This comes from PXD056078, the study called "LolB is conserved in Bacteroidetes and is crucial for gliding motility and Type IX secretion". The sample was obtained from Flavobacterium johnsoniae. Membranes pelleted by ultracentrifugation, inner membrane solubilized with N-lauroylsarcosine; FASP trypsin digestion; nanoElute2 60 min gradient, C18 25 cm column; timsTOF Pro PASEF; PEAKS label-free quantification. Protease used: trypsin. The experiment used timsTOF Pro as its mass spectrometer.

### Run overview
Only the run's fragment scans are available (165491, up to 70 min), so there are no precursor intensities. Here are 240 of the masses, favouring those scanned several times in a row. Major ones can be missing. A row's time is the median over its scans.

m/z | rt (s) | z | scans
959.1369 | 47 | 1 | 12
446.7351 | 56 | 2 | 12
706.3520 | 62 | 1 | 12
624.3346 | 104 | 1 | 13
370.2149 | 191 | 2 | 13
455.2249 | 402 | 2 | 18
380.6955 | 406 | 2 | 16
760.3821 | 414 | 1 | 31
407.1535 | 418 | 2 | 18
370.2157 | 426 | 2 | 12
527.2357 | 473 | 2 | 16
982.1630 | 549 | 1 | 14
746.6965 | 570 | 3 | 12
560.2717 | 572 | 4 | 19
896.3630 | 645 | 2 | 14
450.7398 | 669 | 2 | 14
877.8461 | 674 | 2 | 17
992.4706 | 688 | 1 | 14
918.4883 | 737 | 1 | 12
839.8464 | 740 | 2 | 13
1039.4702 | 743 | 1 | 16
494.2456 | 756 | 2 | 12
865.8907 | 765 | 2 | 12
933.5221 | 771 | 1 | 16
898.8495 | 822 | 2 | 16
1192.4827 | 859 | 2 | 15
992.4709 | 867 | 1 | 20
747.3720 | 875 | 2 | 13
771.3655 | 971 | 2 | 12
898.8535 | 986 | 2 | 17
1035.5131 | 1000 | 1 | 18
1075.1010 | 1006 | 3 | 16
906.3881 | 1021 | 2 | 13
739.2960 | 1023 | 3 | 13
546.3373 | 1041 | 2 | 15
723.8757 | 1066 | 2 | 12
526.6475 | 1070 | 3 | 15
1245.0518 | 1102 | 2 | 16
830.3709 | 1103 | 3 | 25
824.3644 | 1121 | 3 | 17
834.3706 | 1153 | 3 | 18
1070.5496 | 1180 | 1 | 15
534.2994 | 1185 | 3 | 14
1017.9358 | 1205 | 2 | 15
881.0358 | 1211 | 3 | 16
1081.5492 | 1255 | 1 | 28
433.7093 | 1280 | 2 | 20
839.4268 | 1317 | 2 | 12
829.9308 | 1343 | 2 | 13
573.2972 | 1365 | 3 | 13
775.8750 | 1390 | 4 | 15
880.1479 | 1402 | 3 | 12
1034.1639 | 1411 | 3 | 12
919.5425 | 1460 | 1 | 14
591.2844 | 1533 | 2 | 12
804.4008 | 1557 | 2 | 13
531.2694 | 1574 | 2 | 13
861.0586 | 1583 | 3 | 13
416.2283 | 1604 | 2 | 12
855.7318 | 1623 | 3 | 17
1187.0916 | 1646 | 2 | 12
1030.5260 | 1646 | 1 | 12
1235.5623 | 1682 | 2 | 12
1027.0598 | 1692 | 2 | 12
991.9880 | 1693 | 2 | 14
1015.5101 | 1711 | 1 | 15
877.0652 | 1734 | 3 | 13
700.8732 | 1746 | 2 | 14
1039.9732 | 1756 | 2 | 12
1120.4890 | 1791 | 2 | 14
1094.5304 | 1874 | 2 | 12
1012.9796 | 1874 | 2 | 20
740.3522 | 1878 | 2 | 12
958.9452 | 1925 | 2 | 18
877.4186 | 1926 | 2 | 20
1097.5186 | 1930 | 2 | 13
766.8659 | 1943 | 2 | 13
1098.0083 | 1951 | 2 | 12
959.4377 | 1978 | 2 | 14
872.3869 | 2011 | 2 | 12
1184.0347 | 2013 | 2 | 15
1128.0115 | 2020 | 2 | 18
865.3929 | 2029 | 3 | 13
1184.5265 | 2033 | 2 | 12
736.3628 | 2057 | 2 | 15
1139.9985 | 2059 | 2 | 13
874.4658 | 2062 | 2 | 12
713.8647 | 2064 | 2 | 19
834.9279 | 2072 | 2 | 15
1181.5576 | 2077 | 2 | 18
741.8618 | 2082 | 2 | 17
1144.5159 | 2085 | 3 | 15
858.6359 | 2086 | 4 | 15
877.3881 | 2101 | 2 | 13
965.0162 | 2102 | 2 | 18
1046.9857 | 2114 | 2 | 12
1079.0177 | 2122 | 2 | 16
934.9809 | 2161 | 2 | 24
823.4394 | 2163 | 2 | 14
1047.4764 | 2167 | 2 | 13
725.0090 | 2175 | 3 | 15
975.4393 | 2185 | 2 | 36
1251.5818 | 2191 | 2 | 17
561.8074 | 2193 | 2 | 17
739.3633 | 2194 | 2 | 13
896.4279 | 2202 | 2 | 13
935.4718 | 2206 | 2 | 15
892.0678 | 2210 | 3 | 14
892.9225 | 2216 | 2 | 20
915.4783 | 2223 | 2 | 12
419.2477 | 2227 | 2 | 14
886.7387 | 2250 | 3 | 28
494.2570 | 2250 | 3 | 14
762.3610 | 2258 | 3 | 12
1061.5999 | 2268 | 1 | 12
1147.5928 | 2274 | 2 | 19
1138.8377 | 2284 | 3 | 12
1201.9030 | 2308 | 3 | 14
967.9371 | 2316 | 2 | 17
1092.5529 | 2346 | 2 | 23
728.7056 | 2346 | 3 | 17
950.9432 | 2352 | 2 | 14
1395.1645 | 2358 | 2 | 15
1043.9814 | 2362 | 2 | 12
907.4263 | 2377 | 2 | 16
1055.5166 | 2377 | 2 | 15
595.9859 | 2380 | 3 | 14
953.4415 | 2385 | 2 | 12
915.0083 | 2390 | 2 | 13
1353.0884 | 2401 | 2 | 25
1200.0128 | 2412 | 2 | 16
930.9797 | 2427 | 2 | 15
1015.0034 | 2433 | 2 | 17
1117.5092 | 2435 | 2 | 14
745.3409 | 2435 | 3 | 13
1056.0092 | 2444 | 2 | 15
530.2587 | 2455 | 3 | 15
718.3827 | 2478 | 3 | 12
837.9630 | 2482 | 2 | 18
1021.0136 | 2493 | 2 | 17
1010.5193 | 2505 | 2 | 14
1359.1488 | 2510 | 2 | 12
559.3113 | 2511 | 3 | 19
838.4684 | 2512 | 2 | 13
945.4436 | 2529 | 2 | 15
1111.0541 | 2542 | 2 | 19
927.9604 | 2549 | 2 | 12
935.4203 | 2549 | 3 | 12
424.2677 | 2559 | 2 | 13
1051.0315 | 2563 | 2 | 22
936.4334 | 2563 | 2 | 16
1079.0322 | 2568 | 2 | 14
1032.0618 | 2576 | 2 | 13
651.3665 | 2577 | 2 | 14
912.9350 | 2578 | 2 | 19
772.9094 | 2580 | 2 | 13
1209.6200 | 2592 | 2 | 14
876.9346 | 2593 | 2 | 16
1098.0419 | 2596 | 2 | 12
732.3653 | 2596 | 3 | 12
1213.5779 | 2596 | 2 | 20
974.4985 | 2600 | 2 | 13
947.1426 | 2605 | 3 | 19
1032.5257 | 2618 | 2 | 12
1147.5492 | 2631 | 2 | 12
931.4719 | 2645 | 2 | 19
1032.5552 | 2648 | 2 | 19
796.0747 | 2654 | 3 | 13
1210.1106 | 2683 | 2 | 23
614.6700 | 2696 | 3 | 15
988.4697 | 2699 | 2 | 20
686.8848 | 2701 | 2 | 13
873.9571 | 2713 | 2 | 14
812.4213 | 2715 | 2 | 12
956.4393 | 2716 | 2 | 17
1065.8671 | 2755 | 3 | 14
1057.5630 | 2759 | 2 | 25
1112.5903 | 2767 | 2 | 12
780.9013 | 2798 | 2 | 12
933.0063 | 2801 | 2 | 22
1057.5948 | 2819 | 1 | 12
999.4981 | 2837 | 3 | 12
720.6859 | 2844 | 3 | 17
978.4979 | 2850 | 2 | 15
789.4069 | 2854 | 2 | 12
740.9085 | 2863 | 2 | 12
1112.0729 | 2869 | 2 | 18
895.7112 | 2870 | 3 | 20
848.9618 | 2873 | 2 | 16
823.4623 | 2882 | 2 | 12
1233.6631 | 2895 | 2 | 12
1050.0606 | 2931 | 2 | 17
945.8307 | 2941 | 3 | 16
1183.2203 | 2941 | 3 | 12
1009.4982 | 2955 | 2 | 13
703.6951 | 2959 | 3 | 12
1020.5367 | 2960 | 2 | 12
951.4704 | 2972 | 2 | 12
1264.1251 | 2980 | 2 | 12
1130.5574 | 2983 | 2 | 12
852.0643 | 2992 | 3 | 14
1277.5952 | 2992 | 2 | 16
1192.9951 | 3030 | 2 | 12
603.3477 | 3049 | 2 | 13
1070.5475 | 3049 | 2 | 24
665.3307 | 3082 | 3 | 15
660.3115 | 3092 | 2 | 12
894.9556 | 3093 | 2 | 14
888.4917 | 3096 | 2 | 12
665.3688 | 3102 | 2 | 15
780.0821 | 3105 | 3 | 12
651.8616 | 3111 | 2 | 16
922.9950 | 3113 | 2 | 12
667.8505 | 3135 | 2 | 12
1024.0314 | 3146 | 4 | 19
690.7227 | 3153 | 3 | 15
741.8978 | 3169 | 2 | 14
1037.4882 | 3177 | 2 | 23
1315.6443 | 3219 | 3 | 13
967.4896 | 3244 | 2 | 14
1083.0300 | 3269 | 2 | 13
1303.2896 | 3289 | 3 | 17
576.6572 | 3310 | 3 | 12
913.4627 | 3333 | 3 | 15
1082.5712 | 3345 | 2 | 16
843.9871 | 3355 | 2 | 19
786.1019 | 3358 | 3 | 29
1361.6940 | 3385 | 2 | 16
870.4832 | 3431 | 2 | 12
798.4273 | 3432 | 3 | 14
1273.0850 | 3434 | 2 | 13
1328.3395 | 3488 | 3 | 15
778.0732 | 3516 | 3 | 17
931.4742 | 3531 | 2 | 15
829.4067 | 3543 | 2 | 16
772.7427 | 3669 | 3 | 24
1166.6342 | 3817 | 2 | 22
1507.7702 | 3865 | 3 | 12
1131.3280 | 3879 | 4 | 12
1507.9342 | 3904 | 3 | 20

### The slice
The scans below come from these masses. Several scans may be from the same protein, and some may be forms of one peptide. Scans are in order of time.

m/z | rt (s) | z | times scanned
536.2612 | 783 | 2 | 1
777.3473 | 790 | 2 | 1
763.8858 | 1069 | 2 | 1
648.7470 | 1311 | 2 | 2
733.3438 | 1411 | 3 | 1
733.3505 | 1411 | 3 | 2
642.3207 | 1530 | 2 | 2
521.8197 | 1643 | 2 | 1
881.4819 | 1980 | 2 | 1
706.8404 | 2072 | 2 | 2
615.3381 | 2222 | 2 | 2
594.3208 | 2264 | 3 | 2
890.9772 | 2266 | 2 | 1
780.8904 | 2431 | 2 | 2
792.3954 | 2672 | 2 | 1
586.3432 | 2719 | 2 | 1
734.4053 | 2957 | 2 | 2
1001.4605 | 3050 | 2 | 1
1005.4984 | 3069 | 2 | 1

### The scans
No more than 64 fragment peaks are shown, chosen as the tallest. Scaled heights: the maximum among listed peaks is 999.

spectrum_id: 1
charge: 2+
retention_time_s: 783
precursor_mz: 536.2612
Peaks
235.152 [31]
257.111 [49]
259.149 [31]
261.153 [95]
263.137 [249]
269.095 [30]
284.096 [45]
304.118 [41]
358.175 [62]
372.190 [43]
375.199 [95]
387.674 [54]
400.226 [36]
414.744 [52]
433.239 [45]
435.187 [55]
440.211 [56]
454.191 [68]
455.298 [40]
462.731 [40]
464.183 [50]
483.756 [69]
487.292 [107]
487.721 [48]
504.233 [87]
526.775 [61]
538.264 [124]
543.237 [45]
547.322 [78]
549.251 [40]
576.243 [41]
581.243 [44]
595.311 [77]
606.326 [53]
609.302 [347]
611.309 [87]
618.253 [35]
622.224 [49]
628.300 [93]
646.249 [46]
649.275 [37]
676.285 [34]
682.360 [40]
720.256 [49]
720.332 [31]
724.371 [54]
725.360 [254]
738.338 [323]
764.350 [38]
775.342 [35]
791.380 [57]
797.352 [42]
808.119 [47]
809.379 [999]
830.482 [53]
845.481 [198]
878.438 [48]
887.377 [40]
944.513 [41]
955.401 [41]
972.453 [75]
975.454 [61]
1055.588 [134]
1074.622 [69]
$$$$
Peptide call: VYAEAYNNK
Confidence: 99%
Protein: Alpha/beta hydrolase fold protein (Fjoh_3105, A5FF96)
Marked peaks:
| m/z | ion |
|---|---|
| 261.153 | y2 |
| 263.137 | b2 |
| 358.175 | y3-NH3 |
| 375.199 | y3 |
| 435.187 | internal YAEA |
| 538.264 | y4 |
| 609.302 | y5 |
| 720.332 | y6-H2O |
| 738.338 | y6 |
| 791.380 | y7-H2O |
| 809.379 | y7 |
| 955.401 | y8-NH3 |
| 972.453 | y8 |

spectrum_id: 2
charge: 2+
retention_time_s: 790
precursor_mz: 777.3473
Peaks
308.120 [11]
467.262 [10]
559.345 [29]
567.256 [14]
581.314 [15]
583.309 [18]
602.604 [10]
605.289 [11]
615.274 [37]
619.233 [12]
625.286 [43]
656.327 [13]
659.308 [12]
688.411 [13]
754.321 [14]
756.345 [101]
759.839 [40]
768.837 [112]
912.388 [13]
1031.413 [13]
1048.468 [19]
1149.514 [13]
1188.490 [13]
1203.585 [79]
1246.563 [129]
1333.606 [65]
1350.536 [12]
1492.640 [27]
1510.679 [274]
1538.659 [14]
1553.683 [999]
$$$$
Peptide call: not identified

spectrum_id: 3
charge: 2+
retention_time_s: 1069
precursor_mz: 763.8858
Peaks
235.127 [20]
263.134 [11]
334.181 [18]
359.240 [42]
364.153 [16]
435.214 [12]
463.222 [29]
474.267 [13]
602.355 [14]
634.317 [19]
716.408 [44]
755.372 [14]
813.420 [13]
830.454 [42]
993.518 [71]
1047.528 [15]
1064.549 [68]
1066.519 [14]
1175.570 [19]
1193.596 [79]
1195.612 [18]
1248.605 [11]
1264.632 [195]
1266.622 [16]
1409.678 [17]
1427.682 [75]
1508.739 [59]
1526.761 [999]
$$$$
Against scan 1, this peptide measures about 455.25 Da heavier. The peaks in common include that scan's b2. Moved by the same mass: scan 1's y2 to 716.408 (y6 here), y3 to 830.454 (y7 here), y4 to 993.518 (y8 here), y5 to 1064.549 (y9 here), y6 to 1193.596 (y10 here).
Peptide call: VYAEAYNNKDAIR
Confidence: 99%
Protein: Alpha/beta hydrolase fold protein (Fjoh_3105, A5FF96)
Marked peaks:
| m/z | ion |
|---|---|
| 263.134 | b2 |
| 334.181 | b3 |
| 359.240 | y3 |
| 364.153 | internal YAE |
| 463.222 | b4 |
| 474.267 | y4 |
| 602.355 | y5 |
| 716.408 | y6 |
| 755.372 | parent-NH3++ |
| 813.420 | y7-NH3 |
| 830.454 | y7 |
| 993.518 | y8 |
| 1047.528 | y9-NH3 |
| 1064.549 | y9 |
| 1175.570 | y10-H2O |
| 1193.596 | y10 |
| 1264.632 | y11 |
| 1409.678 | y12-H2O |
| 1427.682 | y12 |
| 1526.761 | parent |

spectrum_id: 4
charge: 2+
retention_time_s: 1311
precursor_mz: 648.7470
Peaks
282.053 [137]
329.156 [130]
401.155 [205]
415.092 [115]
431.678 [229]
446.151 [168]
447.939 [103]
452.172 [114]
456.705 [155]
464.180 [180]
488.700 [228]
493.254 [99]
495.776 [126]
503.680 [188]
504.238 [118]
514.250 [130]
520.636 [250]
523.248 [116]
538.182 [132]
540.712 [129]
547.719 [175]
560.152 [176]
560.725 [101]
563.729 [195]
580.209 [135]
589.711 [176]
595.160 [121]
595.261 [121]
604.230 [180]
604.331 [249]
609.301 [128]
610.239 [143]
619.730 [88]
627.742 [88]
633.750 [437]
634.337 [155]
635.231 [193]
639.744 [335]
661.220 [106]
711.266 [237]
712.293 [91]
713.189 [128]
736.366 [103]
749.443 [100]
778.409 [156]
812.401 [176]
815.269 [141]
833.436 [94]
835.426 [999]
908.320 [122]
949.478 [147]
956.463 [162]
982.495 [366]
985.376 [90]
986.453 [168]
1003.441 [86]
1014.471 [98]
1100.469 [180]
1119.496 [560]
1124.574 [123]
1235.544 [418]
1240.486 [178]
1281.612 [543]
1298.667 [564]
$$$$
Peptide call: not identified

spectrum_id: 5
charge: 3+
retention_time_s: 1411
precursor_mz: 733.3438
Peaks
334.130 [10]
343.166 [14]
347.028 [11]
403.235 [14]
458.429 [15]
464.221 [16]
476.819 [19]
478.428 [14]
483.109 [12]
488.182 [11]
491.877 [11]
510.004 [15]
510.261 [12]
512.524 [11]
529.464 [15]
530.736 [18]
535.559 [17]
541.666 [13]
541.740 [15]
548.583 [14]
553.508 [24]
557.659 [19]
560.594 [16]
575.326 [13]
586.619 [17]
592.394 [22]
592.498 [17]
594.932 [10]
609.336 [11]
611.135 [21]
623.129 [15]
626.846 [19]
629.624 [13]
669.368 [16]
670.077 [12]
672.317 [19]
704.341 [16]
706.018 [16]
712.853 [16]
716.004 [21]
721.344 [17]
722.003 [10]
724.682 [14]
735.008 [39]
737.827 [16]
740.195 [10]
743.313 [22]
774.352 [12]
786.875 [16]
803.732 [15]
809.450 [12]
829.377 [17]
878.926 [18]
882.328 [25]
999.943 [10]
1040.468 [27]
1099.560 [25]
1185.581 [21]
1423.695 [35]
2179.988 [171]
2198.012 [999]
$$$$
Peptide call: SPGTTHGHHTSSAMLSVESFK
Confidence: 90%
Protein: GlcNAc-PI de-N-acetylase (SAMN05444388_11021, A0A1M5SIW9)
Marked peaks:
| m/z | ion |
|---|---|
| 343.166 | b4 |
| 510.261 | y4 |
| 541.740 | b11-H2O++ |
| 609.336 | y5 |
| 704.341 | y20+++ |
| 809.450 | y7 |
| 1185.581 | y11 |
| 1423.695 | y13 |

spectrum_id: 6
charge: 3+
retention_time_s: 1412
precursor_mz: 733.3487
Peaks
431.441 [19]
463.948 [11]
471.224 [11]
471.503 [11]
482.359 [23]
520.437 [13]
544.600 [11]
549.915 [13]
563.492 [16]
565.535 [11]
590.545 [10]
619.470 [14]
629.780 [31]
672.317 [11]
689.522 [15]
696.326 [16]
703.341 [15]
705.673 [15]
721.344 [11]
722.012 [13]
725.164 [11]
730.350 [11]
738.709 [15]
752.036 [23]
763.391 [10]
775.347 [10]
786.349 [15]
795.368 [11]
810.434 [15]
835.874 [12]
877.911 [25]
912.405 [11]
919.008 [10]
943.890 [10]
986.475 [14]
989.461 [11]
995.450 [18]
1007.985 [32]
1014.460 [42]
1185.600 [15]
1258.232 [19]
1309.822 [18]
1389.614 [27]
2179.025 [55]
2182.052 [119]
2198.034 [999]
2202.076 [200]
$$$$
Peptide call: SPGTTHGHHTSSAMLSVESFK
Confidence: 90%
Protein: GlcNAc-PI de-N-acetylase (SAMN05444388_11021, A0A1M5SIW9)
Marked peaks:
| m/z | ion |
|---|---|
| 629.780 | b13++ |
| 703.341 | y13-H2O++ |
| 775.347 | b8 |
| 786.349 | b16-H2O++ |
| 795.368 | b16++ |
| 835.874 | b17-H2O++ |
| 877.911 | y16++ |
| 912.405 | b9 |
| 995.450 | b10-H2O |
| 1185.600 | y11 |
| 1389.614 | b14 |
| 2198.034 | parent |

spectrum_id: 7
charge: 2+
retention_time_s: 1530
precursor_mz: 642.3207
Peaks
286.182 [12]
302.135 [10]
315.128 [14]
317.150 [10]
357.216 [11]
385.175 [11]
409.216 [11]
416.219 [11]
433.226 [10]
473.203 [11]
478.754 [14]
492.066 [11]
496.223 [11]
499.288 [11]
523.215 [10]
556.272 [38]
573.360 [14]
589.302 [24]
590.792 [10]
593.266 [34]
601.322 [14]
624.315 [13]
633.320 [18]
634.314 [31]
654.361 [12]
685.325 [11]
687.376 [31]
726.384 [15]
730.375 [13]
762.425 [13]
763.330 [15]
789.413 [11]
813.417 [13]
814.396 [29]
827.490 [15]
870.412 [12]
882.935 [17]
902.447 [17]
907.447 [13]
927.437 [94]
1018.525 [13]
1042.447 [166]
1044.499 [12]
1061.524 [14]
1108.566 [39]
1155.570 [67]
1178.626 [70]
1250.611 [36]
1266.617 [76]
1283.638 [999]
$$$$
Peptide call: KIDGGEQFFSR
Confidence: 90%
Protein: GlcNAc-PI de-N-acetylase (SAMN05444388_11021, A0A1M5SIW9)
Marked peaks:
| m/z | ion |
|---|---|
| 357.216 | b3 |
| 409.216 | y3 |
| 633.320 | parent-H2O++ |
| 870.412 | y7 |
| 927.437 | y8 |
| 1042.447 | y9 |
| 1283.638 | parent |

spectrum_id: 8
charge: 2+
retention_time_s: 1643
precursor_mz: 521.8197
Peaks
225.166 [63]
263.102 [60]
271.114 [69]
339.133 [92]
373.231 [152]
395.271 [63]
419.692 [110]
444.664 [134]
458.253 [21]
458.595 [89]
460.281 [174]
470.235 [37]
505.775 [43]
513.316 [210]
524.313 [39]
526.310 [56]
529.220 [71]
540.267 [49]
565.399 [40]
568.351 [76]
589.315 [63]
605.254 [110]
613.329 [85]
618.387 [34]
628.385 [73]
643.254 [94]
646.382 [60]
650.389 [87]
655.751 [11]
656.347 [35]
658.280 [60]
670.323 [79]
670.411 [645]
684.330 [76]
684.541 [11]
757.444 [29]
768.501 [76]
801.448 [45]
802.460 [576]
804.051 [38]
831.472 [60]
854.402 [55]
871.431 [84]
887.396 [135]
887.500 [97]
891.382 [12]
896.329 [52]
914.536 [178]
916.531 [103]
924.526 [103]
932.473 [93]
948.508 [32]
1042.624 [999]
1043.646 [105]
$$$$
Peptide call: KIMPILAEK
Confidence: 95%
Protein: Alpha/beta hydrolase fold protein (Fjoh_3105, A5FF96)
Marked peaks:
| m/z | ion |
|---|---|
| 373.231 | b3 |
| 460.281 | y4 |
| 513.316 | parent-NH3++ |
| 670.411 | y6 |
| 801.448 | y7 |
| 914.536 | y8 |
| 1042.624 | parent |

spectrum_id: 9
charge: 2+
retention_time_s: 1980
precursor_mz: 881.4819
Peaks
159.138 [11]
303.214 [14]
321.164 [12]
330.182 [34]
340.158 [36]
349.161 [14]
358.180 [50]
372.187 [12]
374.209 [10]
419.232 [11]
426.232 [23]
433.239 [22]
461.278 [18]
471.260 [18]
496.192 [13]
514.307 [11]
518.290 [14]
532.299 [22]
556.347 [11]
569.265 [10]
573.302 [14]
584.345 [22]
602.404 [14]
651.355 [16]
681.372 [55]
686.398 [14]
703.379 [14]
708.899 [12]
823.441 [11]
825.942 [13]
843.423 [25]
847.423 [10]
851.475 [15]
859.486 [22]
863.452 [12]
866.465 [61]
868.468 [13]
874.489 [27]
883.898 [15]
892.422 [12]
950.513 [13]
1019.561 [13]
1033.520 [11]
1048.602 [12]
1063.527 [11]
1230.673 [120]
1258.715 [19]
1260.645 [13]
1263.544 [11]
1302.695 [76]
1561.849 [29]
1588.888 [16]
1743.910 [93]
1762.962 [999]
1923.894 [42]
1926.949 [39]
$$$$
Peptide call: VTFLAPNHPVLNTPNK
Confidence: 90%
Protein: GlcNAc-PI de-N-acetylase (SAMN05444388_11021, A0A1M5SIW9)
Marked peaks:
| m/z | ion |
|---|---|
| 330.182 | b3-H2O |
| 433.239 | y8-NH3++ |
| 461.278 | b4 |
| 514.307 | b5-H2O |
| 573.302 | y5 |
| 651.355 | y12++ |
| 823.441 | y15-NH3++ |
| 863.452 | b8-NH3 |
| 1019.561 | y9 |
| 1230.673 | y11 |
| 1561.849 | y14 |

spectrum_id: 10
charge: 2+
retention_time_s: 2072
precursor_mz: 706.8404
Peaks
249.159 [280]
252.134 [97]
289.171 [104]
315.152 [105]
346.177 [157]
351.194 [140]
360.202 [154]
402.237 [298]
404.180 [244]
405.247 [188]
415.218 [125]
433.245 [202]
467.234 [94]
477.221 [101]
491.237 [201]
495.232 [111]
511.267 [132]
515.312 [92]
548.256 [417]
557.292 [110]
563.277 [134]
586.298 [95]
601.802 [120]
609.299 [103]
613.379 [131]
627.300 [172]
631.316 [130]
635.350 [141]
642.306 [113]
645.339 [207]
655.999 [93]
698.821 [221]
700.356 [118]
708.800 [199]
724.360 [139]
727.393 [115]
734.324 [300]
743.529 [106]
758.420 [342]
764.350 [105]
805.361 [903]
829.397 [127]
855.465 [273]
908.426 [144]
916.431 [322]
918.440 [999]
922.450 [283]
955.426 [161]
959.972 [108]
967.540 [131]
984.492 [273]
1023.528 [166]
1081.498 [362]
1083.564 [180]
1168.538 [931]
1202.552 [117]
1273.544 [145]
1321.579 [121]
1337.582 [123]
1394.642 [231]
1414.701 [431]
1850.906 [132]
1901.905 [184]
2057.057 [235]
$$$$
Peptide call: MISYLANEMNAR
Confidence: 99%
Protein: GlcNAc-PI de-N-acetylase (SAMN05444388_11021, A0A1M5SIW9)
Marked peaks:
| m/z | ion |
|---|---|
| 360.202 | y3 |
| 467.234 | a4 |
| 477.221 | b4-H2O |
| 491.237 | y4 |
| 495.232 | b4 |
| 734.324 | y6 |
| 805.361 | y7 |
| 918.440 | y8 |
| 922.450 | b8 |
| 1081.498 | y9 |
| 1168.538 | y10 |

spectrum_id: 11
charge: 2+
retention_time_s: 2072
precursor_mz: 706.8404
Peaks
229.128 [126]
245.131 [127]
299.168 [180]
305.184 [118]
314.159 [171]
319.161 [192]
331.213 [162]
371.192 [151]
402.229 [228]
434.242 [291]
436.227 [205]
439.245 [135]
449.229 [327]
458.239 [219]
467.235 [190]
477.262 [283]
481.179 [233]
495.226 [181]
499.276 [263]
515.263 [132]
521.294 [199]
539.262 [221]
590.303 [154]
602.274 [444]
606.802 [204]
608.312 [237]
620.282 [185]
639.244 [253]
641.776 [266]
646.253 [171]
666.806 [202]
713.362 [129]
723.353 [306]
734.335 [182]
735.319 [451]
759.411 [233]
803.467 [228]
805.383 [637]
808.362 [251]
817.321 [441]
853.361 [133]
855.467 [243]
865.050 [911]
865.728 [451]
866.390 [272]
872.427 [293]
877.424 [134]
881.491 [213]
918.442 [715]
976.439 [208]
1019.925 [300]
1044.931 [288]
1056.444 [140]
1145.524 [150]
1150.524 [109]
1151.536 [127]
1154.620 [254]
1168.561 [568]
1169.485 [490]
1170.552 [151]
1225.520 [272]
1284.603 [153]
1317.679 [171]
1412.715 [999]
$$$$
The same precursor as scan 10 and at about the same time. Shared peaks include scan 10's b4, y6, y8 and y10.
Peptide call: MISYLANEMNAR
Confidence: 90%
Protein: GlcNAc-PI de-N-acetylase (SAMN05444388_11021, A0A1M5SIW9)
Marked peaks:
| m/z | ion |
|---|---|
| 229.128 | y2-NH3 |
| 245.131 | b2 |
| 314.159 | b3-H2O |
| 467.235 | a4 |
| 495.226 | b4 |
| 590.303 | b5-H2O |
| 602.274 | y5-H2O |
| 608.312 | b5 |
| 620.282 | y5 |
| 734.335 | y6 |
| 918.442 | y8 |
| 1150.524 | y10-H2O |
| 1151.536 | y10-NH3 |
| 1168.561 | y10 |

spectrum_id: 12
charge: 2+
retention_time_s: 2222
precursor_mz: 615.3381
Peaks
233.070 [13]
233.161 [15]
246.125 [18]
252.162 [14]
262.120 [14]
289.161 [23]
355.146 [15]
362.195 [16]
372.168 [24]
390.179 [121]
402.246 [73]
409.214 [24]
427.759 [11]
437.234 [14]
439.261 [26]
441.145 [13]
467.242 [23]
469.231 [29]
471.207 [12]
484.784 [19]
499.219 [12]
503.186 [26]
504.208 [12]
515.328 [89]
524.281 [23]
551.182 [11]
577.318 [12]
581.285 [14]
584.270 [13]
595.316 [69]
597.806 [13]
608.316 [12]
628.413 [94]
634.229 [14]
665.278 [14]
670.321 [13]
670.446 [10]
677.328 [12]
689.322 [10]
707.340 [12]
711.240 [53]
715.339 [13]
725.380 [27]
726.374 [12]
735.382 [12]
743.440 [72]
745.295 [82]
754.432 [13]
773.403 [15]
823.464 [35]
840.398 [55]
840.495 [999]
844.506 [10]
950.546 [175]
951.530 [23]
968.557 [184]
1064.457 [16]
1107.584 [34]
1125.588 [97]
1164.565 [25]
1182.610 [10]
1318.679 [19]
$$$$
Peptide call: NFQPDIIINR
Confidence: 99%
Protein: GlcNAc-PI de-N-acetylase (SAMN05444388_11021, A0A1M5SIW9)
Marked peaks:
| m/z | ion |
|---|---|
| 262.120 | b2 |
| 289.161 | y2 |
| 372.168 | b3-H2O |
| 390.179 | b3 |
| 402.246 | y3 |
| 484.784 | y8++ |
| 515.328 | y4 |
| 628.413 | y5 |
| 715.339 | b6 |
| 743.440 | y6 |
| 823.464 | y7-NH3 |
| 840.495 | y7 |
| 950.546 | y8-H2O |
| 951.530 | y8-NH3 |
| 968.557 | y8 |

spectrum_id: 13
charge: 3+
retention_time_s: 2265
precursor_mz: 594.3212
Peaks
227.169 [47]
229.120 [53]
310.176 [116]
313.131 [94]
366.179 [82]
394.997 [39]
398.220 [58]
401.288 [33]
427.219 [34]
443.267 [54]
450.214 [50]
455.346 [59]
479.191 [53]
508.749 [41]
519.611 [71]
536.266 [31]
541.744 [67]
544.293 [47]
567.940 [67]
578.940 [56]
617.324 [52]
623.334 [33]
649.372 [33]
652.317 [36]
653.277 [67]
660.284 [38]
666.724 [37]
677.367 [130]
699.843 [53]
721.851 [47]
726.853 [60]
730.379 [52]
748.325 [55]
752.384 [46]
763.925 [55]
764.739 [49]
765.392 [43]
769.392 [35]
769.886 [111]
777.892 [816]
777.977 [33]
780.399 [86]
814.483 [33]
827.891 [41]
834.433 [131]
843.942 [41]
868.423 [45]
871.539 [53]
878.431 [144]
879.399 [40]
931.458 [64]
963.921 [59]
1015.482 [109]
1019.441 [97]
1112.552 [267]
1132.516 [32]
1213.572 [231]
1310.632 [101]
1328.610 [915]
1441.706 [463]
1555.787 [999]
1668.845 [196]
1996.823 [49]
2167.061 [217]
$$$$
Peptide call: LIILDTPHPDENIYK
Confidence: 99%
Protein: Alpha/beta hydrolase fold protein (Fjoh_3105, A5FF96)
Marked peaks:
| m/z | ion |
|---|---|
| 229.120 | internal LD |
| 310.176 | y2 |
| 427.219 | internal LDTP |
| 443.267 | b8-H2O++ |
| 479.191 | internal HPDE |
| 777.892 | y13++ |
| 834.433 | y14++ |
| 878.431 | y7 |
| 1015.482 | y8 |
| 1213.572 | y10 |
| 1328.610 | y11 |
| 1441.706 | y12 |

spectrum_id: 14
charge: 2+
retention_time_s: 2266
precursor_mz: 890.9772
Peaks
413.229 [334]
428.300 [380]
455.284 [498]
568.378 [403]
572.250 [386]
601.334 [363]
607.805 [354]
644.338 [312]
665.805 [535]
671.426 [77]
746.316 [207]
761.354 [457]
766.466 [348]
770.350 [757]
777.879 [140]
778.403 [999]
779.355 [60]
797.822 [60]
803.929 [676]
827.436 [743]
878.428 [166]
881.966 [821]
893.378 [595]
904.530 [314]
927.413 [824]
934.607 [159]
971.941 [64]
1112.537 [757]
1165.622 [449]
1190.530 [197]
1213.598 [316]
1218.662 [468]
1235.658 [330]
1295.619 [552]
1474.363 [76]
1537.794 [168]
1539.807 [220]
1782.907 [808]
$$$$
The same neutral mass as scan 13, in a different charge state and at about the same time. Shared peaks include scan 13's y7, y10 and y13++.
Peptide call: LIILDTPHPDENIYK
Confidence: 90%
Protein: Alpha/beta hydrolase fold protein (Fjoh_3105, A5FF96)
Marked peaks:
| m/z | ion |
|---|---|
| 568.378 | b5 |
| 766.466 | b7 |
| 777.879 | y13++ |
| 878.428 | y7 |
| 881.966 | parent-H2O++ |
| 1112.537 | y9 |
| 1213.598 | y10 |

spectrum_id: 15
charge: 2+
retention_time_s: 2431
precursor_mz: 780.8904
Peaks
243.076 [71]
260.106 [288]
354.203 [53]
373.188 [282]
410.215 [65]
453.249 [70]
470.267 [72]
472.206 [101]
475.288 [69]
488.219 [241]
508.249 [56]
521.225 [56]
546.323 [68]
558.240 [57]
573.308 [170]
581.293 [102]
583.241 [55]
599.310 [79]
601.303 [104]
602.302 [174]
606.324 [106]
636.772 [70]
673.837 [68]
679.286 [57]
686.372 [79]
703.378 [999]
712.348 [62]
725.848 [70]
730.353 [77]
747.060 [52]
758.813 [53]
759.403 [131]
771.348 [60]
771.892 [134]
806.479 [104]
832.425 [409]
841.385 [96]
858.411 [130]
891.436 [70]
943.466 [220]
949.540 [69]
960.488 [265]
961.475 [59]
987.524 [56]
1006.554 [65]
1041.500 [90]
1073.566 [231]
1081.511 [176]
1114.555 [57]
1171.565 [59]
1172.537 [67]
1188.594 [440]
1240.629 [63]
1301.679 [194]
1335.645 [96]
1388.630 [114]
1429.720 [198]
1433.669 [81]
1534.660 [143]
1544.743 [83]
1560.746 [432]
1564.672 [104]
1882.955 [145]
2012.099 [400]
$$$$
Peptide call: MQIDLQEPMNITK
Confidence: 99%
Protein: Peptidase family M1, membrane alanine aminopeptidase (Fjoh_2867, A5FFZ0)
Marked peaks:
| m/z | ion |
|---|---|
| 243.076 | b2-NH3 |
| 260.106 | b2 |
| 373.188 | b3 |
| 475.288 | y4 |
| 488.219 | b4 |
| 573.308 | a5 |
| 601.303 | b5 |
| 606.324 | y5 |
| 703.378 | y6 |
| 771.892 | parent-H2O++ |
| 832.425 | y7 |
| 841.385 | b7-NH3 |
| 858.411 | b7 |
| 943.466 | y8-NH3 |
| 960.488 | y8 |
| 1073.566 | y9 |
| 1171.565 | y10-NH3 |
| 1188.594 | y10 |
| 1301.679 | y11 |
| 1429.720 | y12 |

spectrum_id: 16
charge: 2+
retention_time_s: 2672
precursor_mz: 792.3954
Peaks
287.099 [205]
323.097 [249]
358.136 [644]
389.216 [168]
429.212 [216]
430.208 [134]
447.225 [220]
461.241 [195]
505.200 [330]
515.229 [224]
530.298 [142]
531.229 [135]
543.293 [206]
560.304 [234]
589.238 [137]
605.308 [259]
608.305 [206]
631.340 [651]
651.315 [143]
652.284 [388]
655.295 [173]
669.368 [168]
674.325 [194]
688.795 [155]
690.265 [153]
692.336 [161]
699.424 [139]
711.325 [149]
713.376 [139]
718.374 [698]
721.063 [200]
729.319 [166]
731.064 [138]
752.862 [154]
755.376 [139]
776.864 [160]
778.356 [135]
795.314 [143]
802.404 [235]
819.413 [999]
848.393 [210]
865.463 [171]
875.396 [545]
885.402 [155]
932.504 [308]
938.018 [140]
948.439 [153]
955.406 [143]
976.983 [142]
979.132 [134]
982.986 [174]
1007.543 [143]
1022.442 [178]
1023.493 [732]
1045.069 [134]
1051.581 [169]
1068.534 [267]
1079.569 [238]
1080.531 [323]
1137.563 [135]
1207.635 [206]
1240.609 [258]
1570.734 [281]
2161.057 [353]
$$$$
Peptide call: DGNAFFITLSENQK
Confidence: 98%
Protein: a variant or close relative of Peptidase family M1, membrane alanine aminopeptidase (Fjoh_2867, A5FFZ0)
Marked peaks:
| m/z | ion |
|---|---|
| 287.099 | b3 |
| 358.136 | b4 |
| 389.216 | y3 |
| 505.200 | b5 |
| 605.308 | y10-NH3++ |
| 652.284 | b6 |
| 718.374 | y6 |
| 802.404 | y7-NH3 |
| 819.413 | y7 |
| 848.393 | b8-H2O |
| 932.504 | y8 |
| 1079.569 | y9 |

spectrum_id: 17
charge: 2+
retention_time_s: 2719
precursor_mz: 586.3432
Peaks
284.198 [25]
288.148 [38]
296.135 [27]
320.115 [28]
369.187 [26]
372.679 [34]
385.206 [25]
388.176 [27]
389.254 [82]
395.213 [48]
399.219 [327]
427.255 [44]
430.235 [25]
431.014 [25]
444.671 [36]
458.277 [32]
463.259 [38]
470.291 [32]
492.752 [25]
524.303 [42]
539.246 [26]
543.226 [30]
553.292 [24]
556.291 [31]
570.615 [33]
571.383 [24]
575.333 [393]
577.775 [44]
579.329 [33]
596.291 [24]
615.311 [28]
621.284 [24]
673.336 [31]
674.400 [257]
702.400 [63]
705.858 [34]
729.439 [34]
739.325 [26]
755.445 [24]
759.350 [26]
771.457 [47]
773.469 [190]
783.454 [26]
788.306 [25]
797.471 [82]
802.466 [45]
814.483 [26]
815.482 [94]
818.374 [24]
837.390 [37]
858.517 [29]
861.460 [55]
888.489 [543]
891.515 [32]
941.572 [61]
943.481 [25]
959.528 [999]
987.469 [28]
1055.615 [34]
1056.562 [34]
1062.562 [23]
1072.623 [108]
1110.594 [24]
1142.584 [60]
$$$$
Peptide call: VLADVVWTIR
Confidence: 99%
Protein: GlcNAc-PI de-N-acetylase (SAMN05444388_11021, A0A1M5SIW9)
Marked peaks:
| m/z | ion |
|---|---|
| 284.198 | b3 |
| 389.254 | y3 |
| 399.219 | b4 |
| 575.333 | y4 |
| 674.400 | y5 |
| 755.445 | y6-H2O |
| 773.469 | y6 |
| 783.454 | b7 |
| 888.489 | y7 |
| 959.528 | y8 |
| 1072.623 | y9 |

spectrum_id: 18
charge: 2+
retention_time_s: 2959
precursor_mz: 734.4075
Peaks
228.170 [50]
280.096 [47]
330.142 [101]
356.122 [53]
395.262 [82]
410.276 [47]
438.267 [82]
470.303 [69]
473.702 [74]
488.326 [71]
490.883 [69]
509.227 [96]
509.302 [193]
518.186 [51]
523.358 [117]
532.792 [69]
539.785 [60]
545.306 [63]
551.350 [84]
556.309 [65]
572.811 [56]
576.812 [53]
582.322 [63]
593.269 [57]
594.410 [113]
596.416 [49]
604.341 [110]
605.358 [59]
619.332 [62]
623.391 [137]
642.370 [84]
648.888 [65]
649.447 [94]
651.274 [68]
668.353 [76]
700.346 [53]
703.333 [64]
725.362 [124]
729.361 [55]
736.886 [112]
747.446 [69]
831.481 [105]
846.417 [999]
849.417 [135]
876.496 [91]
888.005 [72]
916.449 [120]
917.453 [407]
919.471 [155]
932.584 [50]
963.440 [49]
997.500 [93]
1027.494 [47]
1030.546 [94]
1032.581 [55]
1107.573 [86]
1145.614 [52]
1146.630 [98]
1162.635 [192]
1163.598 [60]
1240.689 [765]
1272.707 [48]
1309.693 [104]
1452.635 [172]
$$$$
Peptide call: VQIPAIGIGSQEGAK
Confidence: 90%
Protein: Alpha/beta hydrolase fold protein (Fjoh_3105, A5FF96)
Marked peaks:
| m/z | ion |
|---|---|
| 395.262 | internal IPAI |
| 438.267 | b4 |
| 509.302 | b5 |
| 605.358 | b6-NH3 |
| 846.417 | y9 |
| 1030.546 | y11 |
| 1240.689 | y13 |

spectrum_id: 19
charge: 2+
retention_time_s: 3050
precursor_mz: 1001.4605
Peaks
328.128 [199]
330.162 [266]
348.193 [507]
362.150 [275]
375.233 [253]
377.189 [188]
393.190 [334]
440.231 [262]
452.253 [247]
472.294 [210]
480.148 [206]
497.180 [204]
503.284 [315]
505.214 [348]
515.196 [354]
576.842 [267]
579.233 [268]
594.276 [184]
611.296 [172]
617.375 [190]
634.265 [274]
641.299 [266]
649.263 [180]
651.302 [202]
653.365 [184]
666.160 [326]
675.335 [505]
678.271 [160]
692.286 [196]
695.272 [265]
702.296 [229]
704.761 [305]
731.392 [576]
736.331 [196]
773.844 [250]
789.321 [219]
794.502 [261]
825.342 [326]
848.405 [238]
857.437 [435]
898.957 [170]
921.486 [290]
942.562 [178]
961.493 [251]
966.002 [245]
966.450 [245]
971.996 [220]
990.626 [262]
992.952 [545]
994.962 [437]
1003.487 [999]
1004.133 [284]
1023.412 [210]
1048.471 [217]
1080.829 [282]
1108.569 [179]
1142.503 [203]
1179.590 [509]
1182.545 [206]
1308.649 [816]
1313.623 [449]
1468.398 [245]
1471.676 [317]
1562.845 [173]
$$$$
Peptide call: SSNGWYQAFTEDIQDIK
Confidence: 90%
Protein: Alpha/beta hydrolase fold protein (Fjoh_3105, A5FF96)
Marked peaks:
| m/z | ion |
|---|---|
| 328.128 | b4-H2O |
| 503.284 | y4 |
| 515.196 | b5-NH3 |
| 695.272 | b6 |
| 731.392 | y6 |
| 848.405 | y14-H2O++ |
| 961.493 | y8 |
| 992.952 | parent-NH3++ |
| 1023.412 | b9-H2O |
| 1108.569 | y9 |
| 1142.503 | b10 |
| 1179.590 | y10 |

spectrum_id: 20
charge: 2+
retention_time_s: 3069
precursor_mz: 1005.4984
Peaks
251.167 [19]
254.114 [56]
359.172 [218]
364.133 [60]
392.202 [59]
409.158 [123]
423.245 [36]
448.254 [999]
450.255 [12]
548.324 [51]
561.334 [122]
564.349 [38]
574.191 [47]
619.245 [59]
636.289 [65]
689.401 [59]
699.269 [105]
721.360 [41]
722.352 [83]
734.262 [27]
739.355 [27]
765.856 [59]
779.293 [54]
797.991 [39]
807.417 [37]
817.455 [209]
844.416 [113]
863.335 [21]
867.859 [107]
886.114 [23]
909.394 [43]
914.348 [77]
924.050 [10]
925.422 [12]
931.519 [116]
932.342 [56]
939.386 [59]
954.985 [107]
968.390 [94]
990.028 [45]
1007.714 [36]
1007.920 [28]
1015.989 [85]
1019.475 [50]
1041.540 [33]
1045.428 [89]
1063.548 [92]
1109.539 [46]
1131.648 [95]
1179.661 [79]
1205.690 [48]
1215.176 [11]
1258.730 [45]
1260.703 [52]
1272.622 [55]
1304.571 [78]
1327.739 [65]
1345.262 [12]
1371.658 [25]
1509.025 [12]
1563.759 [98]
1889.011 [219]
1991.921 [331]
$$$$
Peptide call: MNLYNDESLIQQIPGFK
Confidence: 90%
Protein: Alpha/beta hydrolase fold protein (Fjoh_3105, A5FF96)
Marked peaks:
| m/z | ion |
|---|---|
| 359.172 | b3 |
| 448.254 | y4 |
| 561.334 | y5 |
| 619.245 | b5-NH3 |
| 636.289 | b5 |
| 689.401 | y6 |
| 817.455 | y7 |
| 863.335 | b7-NH3 |
| 1304.571 | b11-NH3 |

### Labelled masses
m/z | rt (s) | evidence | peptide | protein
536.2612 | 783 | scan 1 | VYAEAYNNK | Alpha/beta hydrolase fold protein (A5FF96)
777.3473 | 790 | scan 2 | unlabelled | -
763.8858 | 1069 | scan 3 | VYAEAYNNKDAIR | Alpha/beta hydrolase fold protein (A5FF96)
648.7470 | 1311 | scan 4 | unlabelled | -
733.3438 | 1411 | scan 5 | SPGTTHGHHTSSAMLSVESFK | GlcNAc-PI de-N-acetylase (A0A1M5SIW9)
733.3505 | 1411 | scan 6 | SPGTTHGHHTSSAMLSVESFK | GlcNAc-PI de-N-acetylase (A0A1M5SIW9)
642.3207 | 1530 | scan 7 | KIDGGEQFFSR | GlcNAc-PI de-N-acetylase (A0A1M5SIW9)
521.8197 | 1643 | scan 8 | KIMPILAEK | Alpha/beta hydrolase fold protein (A5FF96)
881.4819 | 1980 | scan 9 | VTFLAPNHPVLNTPNK | GlcNAc-PI de-N-acetylase (A0A1M5SIW9)
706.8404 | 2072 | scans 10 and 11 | MISYLANEMNAR | GlcNAc-PI de-N-acetylase (A0A1M5SIW9)
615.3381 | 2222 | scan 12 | NFQPDIIINR | GlcNAc-PI de-N-acetylase (A0A1M5SIW9)
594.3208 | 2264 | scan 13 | LIILDTPHPDENIYK | Alpha/beta hydrolase fold protein (A5FF96)
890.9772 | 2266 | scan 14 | LIILDTPHPDENIYK | Alpha/beta hydrolase fold protein (A5FF96)
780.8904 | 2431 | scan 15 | MQIDLQEPMNITK | Peptidase family M1, membrane alanine aminopeptidase (A5FFZ0)
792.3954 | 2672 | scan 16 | DGNAFFITLSENQK | a variant or close relative of Peptidase family M1, membrane alanine aminopeptidase (A5FFZ0)
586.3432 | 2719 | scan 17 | VLADVVWTIR | GlcNAc-PI de-N-acetylase (A0A1M5SIW9)
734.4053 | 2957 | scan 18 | VQIPAIGIGSQEGAK | Alpha/beta hydrolase fold protein (A5FF96)
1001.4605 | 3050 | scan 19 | SSNGWYQAFTEDIQDIK | Alpha/beta hydrolase fold protein (A5FF96)
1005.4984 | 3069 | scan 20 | MNLYNDESLIQQIPGFK | Alpha/beta hydrolase fold protein (A5FF96)

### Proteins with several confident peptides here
- Scans 1, 3, 8, 13, 14, 18, 19 and 20: 7 peptides of Alpha/beta hydrolase fold protein (Fjoh_3105, A5FF96). These scans cover residues 1-17, 54-62, 130-144, 201-230 and 235-249 of its 291 residues.
- Scans 5, 6, 7, 9, 10, 11, 12 and 17: 6 peptides of GlcNAc-PI de-N-acetylase (SAMN05444388_11021, A0A1M5SIW9). These scans cover residues 59-70, 107-117, 139-158, 163-183 and 734-749 of its 843 residues.
- Scans 15 and 16: 2 peptides of Peptidase family M1, membrane alanine aminopeptidase (Fjoh_2867, A5FFZ0) or of its close relatives.